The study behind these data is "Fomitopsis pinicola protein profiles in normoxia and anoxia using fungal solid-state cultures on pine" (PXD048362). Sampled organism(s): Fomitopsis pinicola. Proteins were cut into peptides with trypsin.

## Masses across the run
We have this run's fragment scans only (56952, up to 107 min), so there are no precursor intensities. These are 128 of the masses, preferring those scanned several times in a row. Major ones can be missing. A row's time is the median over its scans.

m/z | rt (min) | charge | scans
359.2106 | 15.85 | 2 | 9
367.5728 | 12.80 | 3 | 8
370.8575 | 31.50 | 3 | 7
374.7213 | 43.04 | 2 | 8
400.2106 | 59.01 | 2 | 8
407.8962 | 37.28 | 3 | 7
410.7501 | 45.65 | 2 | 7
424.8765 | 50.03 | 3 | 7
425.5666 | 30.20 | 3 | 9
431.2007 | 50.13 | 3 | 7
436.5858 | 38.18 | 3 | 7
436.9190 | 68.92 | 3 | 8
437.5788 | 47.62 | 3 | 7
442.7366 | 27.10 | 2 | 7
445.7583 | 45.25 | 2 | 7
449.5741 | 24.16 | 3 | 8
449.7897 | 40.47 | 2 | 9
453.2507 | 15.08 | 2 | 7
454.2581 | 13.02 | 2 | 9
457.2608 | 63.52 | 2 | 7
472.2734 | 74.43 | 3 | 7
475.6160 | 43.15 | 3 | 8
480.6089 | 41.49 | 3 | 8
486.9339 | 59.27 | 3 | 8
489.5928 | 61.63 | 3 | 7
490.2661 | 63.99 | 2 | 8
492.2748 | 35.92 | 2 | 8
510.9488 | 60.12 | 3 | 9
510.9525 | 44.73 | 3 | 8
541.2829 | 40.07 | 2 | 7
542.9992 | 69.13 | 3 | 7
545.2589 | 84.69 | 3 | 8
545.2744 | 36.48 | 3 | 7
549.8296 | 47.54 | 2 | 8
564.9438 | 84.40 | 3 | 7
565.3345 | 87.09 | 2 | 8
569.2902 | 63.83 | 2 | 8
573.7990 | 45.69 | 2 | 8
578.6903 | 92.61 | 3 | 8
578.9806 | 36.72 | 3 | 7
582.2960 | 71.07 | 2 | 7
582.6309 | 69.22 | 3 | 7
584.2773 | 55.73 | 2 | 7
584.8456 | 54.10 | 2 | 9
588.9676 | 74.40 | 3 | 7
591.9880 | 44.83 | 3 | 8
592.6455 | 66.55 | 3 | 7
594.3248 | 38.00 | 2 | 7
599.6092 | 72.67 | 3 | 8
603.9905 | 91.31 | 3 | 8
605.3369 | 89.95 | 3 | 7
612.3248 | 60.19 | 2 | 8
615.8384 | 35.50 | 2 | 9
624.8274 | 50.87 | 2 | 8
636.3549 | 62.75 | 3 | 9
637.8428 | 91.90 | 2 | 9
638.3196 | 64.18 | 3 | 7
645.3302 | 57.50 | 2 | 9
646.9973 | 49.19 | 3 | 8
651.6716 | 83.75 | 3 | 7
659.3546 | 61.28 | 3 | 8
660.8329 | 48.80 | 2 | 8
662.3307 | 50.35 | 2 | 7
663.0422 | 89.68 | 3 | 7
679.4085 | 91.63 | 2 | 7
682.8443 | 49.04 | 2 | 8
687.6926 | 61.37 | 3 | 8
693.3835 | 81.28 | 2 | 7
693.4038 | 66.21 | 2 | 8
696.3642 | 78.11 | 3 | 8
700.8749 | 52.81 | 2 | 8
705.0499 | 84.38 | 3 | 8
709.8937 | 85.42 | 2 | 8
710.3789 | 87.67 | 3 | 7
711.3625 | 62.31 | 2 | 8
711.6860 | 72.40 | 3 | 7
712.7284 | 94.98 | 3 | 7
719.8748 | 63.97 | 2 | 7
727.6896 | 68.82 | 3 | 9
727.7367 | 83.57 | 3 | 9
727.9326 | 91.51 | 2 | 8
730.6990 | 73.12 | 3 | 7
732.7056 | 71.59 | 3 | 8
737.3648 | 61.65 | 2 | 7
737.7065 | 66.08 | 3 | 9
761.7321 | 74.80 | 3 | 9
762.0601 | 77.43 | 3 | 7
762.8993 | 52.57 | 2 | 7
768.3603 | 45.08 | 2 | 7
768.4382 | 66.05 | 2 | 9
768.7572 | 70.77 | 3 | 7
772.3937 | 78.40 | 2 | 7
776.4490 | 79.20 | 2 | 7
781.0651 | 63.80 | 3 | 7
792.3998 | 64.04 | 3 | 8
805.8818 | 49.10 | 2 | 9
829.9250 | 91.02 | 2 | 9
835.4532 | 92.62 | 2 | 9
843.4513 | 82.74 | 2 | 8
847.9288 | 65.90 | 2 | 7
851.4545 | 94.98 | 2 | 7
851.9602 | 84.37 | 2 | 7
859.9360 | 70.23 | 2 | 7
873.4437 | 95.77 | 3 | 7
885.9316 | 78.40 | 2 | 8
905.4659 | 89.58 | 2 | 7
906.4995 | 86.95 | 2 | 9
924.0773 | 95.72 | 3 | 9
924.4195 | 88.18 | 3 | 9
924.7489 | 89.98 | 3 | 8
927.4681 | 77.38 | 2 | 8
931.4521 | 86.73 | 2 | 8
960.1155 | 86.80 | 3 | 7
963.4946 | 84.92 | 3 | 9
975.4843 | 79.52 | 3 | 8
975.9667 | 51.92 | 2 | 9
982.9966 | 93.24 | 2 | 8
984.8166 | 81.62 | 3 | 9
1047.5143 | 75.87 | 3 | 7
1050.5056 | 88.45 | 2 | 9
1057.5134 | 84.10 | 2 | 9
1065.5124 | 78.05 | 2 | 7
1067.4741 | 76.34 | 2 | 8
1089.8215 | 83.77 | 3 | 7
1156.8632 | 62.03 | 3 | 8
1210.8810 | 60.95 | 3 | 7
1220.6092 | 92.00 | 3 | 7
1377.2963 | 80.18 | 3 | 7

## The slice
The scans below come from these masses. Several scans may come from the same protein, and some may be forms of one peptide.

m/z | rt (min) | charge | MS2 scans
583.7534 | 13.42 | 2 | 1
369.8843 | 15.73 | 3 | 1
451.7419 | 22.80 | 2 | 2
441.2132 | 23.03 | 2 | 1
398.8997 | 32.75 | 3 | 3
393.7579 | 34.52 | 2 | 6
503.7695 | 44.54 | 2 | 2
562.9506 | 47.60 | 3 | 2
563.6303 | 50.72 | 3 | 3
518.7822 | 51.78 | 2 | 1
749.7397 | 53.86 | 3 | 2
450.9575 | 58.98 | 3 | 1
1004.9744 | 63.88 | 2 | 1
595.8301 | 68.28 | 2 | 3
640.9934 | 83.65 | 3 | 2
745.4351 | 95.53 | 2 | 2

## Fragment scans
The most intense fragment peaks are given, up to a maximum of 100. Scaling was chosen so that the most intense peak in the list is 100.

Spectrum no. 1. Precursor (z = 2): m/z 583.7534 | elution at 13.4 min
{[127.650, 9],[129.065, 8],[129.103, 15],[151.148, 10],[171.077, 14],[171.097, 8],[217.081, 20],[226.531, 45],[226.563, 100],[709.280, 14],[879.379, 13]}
Match: TDAGLDM[+15.9949]NEGK
Estimated probability: 0.90
Source protein: CCT-beta (FOMPIDRAFT_1169112, S8EZH2, Fomitopsis schrenkii)
Labelled peaks:
709.28 y6
879.38 y8
217.08 b2
129.10 y1-H2O

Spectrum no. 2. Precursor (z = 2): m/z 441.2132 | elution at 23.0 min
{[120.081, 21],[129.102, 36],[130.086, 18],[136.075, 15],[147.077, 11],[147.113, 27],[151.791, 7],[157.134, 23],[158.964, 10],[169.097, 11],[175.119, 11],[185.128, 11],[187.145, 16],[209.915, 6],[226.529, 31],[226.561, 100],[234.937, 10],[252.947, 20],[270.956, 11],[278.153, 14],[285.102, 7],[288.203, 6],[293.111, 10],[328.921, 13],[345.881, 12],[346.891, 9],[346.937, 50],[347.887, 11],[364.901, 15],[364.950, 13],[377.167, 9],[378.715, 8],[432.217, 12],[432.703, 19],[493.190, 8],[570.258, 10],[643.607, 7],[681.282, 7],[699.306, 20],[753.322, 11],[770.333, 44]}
Match: no reliable match

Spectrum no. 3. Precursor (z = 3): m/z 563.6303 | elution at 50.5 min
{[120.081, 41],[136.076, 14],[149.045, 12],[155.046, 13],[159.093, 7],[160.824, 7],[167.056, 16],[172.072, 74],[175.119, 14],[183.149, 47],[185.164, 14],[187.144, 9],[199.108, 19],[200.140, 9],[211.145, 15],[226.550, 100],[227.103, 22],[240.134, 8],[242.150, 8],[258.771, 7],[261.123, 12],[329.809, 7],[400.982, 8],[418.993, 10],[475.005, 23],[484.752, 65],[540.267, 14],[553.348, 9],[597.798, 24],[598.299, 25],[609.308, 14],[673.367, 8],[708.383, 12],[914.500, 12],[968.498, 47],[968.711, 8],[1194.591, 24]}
Match: GNLPLPEPYVHEAPR
Estimated probability: 0.90
Source protein: 60S ribosomal protein L13 (FOMPIDRAFT_1028210, S8EI22, Fomitopsis schrenkii)
Labelled peaks:
175.12 y1
609.31 y5
708.38 y6
968.50 y8
484.75 y8(2+)
1194.59 y10
597.80 y10(2+)
172.07 b2
540.27 y9-H2O(2+)
155.05 b2-NH3
183.15 internal LP-CO
199.11 internal PE-CO
211.15 internal LP
227.10 internal PE
261.12 internal PY
136.08 imm Y
598.30 y10(2+)+i

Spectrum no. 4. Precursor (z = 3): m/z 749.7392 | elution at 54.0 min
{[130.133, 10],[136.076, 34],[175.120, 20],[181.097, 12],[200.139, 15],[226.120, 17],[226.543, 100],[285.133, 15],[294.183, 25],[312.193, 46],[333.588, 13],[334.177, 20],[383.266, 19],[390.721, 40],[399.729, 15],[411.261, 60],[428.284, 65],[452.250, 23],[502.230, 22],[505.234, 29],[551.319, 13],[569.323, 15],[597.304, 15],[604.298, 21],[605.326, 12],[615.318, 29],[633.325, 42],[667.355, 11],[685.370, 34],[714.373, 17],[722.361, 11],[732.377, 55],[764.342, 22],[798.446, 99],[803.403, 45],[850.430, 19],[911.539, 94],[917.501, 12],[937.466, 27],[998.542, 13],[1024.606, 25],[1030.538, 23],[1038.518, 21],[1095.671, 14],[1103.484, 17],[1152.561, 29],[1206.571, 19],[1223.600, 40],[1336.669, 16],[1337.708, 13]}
Match: RLENATILIANTSMDTDKIK
Estimated probability: 0.90
Source protein: CCT-beta (FOMPIDRAFT_1169112, S8EZH2, Fomitopsis schrenkii)
Labelled peaks:
850.43 y7
937.47 y8
1038.52 y9
1152.56 y10
1223.60 y11
1336.67 y12
685.37 b6
798.45 b7
399.73 b7(2+)
911.54 b8
1024.61 b9
1095.67 b10
1206.57 y11-NH3
667.36 b6-H2O
334.18 b6-H2O(2+)
390.72 b7-H2O(2+)

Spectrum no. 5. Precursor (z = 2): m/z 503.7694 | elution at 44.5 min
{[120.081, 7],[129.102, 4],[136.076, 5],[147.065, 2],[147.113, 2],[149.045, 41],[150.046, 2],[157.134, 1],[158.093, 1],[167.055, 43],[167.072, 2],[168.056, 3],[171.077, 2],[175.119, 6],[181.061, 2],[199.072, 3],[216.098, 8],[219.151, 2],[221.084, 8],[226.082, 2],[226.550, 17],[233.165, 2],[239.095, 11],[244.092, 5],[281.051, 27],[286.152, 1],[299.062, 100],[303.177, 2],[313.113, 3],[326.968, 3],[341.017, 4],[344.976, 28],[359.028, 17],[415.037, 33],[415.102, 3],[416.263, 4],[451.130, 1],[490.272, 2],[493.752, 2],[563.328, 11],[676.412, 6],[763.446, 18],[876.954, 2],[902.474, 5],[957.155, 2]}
Match: NESLFLQR
Estimated probability: 0.99
Source protein: Large ribosomal subunit protein eL24-related N-terminal domain-containing protein (DAEQUDRAFT_708342, A0A165RFI9, Daedalea quercina)
Labelled peaks:
175.12 y1
303.18 y2
416.26 y3
563.33 y4
676.41 y5
763.45 y6
244.09 b2
158.09 y1-NH3
286.15 y2-NH3
226.08 b2-H2O
313.11 b3-H2O
216.10 a2
120.08 imm F

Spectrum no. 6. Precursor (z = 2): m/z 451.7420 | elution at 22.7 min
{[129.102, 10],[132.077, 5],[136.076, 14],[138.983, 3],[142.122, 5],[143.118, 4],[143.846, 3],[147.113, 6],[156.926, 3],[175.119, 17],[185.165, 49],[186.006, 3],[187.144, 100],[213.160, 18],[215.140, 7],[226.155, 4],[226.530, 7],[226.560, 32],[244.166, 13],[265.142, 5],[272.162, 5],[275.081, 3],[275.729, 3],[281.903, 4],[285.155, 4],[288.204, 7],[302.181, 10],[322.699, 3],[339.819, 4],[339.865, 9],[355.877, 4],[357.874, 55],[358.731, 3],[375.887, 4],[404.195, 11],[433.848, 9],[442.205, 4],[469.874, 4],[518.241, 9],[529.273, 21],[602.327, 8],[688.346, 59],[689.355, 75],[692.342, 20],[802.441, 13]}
Match: TIGINC[+57.0215]PK
Estimated probability: 0.99
Source protein: CCT-beta (FOMPIDRAFT_1169112, S8EZH2, Fomitopsis schrenkii)
Labelled peaks:
147.11 y1
244.17 y2
404.20 y3
518.24 y4
688.35 y6
215.14 b2
272.16 b3
129.10 y1-H2O
226.16 y2-H2O
187.14 a2
285.16 internal GIN

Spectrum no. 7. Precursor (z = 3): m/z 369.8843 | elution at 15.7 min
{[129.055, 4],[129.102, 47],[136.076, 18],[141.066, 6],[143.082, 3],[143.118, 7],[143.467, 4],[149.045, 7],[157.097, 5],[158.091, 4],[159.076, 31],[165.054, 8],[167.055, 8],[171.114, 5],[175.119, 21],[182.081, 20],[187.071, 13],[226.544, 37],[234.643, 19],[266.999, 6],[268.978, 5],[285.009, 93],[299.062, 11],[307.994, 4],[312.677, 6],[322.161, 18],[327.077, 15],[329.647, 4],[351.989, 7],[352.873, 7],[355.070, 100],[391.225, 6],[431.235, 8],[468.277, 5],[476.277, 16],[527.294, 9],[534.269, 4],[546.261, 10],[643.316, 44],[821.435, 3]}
Match: GVGIVVDHRR
Estimated probability: 0.90
Source protein: 60S ribosomal protein L13 (FOMPIDRAFT_1028210, S8EI22, Fomitopsis schrenkii)
Labelled peaks:
175.12 y1
468.28 y3
234.64 y3(2+)
391.23 y6(2+)
476.28 y8(2+)
157.10 b2
158.09 y1-NH3
129.10 a2

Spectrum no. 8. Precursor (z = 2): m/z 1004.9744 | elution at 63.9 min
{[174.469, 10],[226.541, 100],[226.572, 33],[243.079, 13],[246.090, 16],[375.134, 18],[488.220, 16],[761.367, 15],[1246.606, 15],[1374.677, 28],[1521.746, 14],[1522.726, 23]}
Match: [+42.0106]-SMNIFGAQATEEKAENAR
Estimated probability: 0.60
Source protein: CCT-beta (FOMPIDRAFT_1169112, S8EZH2, Fomitopsis schrenkii), if the peptide is right
Labelled peaks:
1246.61 y11
1374.68 y13
1521.75 y14
761.37 y14(2+)
375.13 b3
488.22 b4
243.08 b2-H2O

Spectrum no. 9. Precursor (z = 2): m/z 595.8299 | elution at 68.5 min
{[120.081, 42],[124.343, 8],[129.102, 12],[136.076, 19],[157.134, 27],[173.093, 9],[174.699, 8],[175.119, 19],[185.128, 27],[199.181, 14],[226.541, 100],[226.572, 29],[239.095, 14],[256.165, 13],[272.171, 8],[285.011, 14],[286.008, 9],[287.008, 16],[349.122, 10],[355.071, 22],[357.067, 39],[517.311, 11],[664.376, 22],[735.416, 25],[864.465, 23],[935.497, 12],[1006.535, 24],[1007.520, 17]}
Match: ALAAEAFASALR
Estimated probability: 0.99
Source protein: CCT-beta (FOMPIDRAFT_1169112, S8EZH2, Fomitopsis schrenkii)
Labelled peaks:
175.12 y1
517.31 y5
664.38 y6
735.42 y7
864.47 y8
935.50 y9
1006.54 y10
185.13 b2
256.17 b3
157.13 a2
120.08 imm F

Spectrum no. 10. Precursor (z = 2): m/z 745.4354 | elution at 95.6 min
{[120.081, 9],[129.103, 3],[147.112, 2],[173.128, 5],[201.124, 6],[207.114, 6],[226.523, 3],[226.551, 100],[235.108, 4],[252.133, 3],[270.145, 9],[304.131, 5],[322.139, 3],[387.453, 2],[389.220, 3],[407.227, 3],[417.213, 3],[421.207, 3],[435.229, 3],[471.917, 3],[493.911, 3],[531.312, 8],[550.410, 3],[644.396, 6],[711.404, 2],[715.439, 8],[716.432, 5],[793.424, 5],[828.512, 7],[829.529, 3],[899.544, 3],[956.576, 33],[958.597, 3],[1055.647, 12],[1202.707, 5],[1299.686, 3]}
Match: LSSFVGALALGDLVK
Estimated probability: 0.99
Source protein: CCT-beta (FOMPIDRAFT_1169112, S8EZH2, Fomitopsis schrenkii)
Labelled peaks:
147.11 y1
531.31 y5
644.40 y6
715.44 y7
828.51 y8
899.54 y9
956.58 y10
1055.65 y11
1202.71 y12
201.12 b2
435.23 b4
129.10 y1-H2O
270.15 b3-H2O
417.21 b4-H2O
173.13 a2
407.23 a4
207.11 internal SF-CO
235.11 internal SF
304.13 internal SSF-H2O
322.14 internal SSF
421.21 internal SSFV
120.08 imm F

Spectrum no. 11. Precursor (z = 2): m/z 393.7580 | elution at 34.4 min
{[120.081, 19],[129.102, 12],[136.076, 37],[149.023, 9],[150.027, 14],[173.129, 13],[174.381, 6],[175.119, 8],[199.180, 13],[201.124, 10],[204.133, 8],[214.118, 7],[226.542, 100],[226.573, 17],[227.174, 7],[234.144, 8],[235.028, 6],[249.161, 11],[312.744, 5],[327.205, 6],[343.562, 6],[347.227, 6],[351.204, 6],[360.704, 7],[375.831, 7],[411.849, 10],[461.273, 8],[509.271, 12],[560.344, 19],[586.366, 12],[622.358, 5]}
Match: ILVNISK
Estimated probability: 0.90
Source protein: CCT-beta (FOMPIDRAFT_1169112, S8EZH2, Fomitopsis schrenkii)
Labelled peaks:
234.14 y2
347.23 y3
461.27 y4
560.34 y5
227.17 b2
129.10 y1-H2O
199.18 a2

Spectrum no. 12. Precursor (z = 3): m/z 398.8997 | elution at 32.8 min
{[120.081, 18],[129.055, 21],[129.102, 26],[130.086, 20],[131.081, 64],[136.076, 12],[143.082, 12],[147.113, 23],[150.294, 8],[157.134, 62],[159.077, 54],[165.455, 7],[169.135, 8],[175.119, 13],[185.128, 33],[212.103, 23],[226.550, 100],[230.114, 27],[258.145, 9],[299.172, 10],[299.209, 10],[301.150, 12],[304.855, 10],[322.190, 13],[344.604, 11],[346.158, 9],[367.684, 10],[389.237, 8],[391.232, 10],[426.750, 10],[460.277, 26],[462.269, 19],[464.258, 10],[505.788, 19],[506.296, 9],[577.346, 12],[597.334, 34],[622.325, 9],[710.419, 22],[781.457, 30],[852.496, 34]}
Match: IASAAALHALEK
Estimated probability: 0.99
Source protein: CCT-beta (FOMPIDRAFT_1169112, S8EZH2, Fomitopsis schrenkii)
Labelled peaks:
147.11 y1
389.24 y3
460.28 y4
597.33 y5
299.17 y5(2+)
710.42 y6
781.46 y7
391.23 y7(2+)
852.50 y8
426.75 y8(2+)
462.27 y9(2+)
505.79 y10(2+)
185.13 b2
129.10 y1-H2O
130.09 y1-NH3
258.15 y2-H2O
157.13 a2
131.08 internal AS-CO
143.08 internal AA
159.08 internal AS
212.10 internal ASA-H2O
230.11 internal ASA
301.15 internal ASAA
322.19 internal ALH

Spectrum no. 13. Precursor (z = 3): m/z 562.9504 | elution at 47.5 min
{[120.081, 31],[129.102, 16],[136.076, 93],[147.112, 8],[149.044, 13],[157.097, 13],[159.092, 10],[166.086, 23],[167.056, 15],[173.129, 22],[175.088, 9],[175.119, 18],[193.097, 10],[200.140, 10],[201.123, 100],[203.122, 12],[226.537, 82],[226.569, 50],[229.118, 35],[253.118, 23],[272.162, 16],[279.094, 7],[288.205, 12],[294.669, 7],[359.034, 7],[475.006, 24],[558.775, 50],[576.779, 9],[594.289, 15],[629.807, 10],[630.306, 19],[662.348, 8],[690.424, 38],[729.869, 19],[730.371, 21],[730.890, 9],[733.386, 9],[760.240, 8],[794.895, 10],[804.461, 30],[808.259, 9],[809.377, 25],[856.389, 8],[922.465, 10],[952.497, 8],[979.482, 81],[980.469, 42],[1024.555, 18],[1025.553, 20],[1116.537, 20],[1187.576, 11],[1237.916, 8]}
Match: VESIAAHGINC[+57.0215]FVNR
Estimated probability: 0.99
Source protein: CCT-beta (FOMPIDRAFT_1169112, S8EZH2, Fomitopsis schrenkii)
Labelled peaks:
175.12 y1
809.38 y6
922.47 y7
979.48 y8
1116.54 y9
558.78 y9(2+)
1187.58 y10
594.29 y10(2+)
629.81 y11(2+)
729.87 y13(2+)
229.12 b2
576.78 b11(2+)
201.12 a2
272.16 internal SIA
120.08 imm F
730.37 y13(2+)+i

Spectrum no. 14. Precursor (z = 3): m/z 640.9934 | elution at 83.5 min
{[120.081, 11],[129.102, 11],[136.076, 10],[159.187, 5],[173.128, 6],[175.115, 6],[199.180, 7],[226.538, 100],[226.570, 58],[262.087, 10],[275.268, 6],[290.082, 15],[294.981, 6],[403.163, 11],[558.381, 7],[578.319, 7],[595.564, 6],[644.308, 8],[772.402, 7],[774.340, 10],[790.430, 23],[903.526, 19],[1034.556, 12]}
Match: C[+57.0215]ELIEEIMIGEDKLTK
Estimated probability: 0.90
Source protein: CCT-beta (FOMPIDRAFT_1169112, S8EZH2, Fomitopsis schrenkii)
Labelled peaks:
790.43 y7
903.53 y8
1034.56 y9
290.08 b2
403.16 b3
774.34 b6
129.10 y1-H2O
262.09 a2

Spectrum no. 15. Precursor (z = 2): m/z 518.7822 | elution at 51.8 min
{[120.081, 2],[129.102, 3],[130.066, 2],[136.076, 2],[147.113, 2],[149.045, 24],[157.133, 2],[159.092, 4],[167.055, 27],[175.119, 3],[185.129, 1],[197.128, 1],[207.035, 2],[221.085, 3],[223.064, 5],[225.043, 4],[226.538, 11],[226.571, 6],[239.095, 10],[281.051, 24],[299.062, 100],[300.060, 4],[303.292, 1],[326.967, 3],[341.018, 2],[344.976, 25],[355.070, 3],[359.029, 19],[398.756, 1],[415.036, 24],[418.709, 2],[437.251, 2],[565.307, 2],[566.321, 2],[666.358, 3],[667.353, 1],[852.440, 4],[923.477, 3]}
Match: IAWTQVYR
Estimated probability: 0.90
Source protein: Large ribosomal subunit protein eL24-related N-terminal domain-containing protein (DAEQUDRAFT_708342, A0A165RFI9, Daedalea quercina)
Labelled peaks:
175.12 y1
437.25 y3
565.31 y4
666.36 y5
852.44 y6
923.48 y7
185.13 b2
157.13 a2
136.08 imm Y
159.09 imm W

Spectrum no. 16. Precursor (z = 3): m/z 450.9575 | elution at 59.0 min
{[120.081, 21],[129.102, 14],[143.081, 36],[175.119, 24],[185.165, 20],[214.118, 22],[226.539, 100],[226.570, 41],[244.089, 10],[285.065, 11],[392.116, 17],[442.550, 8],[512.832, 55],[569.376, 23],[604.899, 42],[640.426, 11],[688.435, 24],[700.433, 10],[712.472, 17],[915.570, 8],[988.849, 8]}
Match: AAALGVRPLTLLR
Estimated probability: 0.99
Source protein: 60S ribosomal protein L13 (FOMPIDRAFT_1028210, S8EI22, Fomitopsis schrenkii)
Labelled peaks:
175.12 y1
712.47 y6
512.83 y9(2+)
569.38 y10(2+)
604.90 y11(2+)
640.43 y12(2+)
143.08 b2
214.12 b3

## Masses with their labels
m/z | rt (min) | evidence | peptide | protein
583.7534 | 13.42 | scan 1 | TDAGLDM[+15.9949]NEGK | CCT-beta (S8EZH2)
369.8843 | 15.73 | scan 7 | GVGIVVDHRR | 60S ribosomal protein L13 (S8EI22)
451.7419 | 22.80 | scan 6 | TIGINC[+57.0215]PK | CCT-beta (S8EZH2)
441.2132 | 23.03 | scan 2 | not assigned | -
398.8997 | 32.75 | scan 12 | IASAAALHALEK | CCT-beta (S8EZH2)
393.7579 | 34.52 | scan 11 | ILVNISK | CCT-beta (S8EZH2)
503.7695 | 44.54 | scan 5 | NESLFLQR | Large ribosomal subunit protein eL24-related N-terminal domain-containing protein (A0A165RFI9)
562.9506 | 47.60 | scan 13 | VESIAAHGINC[+57.0215]FVNR | CCT-beta (S8EZH2)
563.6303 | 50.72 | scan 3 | GNLPLPEPYVHEAPR | 60S ribosomal protein L13 (S8EI22)
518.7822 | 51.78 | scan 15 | IAWTQVYR | Large ribosomal subunit protein eL24-related N-terminal domain-containing protein (A0A165RFI9)
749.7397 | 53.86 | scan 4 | RLENATILIANTSMDTDKIK | CCT-beta (S8EZH2)
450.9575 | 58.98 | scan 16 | AAALGVRPLTLLR | 60S ribosomal protein L13 (S8EI22)
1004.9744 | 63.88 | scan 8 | [+42.0106]-SMNIFGAQATEEKAENAR (uncertain) | CCT-beta (S8EZH2), if the peptide is right
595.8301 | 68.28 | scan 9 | ALAAEAFASALR | CCT-beta (S8EZH2)
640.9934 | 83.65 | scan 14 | C[+57.0215]ELIEEIMIGEDKLTK | CCT-beta (S8EZH2)
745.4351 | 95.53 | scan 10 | LSSFVGALALGDLVK | CCT-beta (S8EZH2)

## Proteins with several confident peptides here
- Scans 1, 4, 6, 9, 10, 11, 12, 13 and 14: 9 peptides of CCT-beta (FOMPIDRAFT_1169112, S8EZH2, Fomitopsis schrenkii). These scans cover residues 20-34, 76-82, 125-136, 216-243, 272-286, 339-354, 426-437 and 467-477 of its 524 residues. Scan 8 may belong here too.
- Scans 3, 7 and 16: 3 peptides of 60S ribosomal protein L13 (FOMPIDRAFT_1028210, S8EI22, Fomitopsis schrenkii). These scans cover residues 43-55, 92-101 and 150-164 of its 208 residues.
- Scans 5 and 15: 2 peptides of Large ribosomal subunit protein eL24-related N-terminal domain-containing protein (DAEQUDRAFT_708342, A0A165RFI9, Daedalea quercina). These scans cover residues 36-43 and 49-56 of its 150 residues.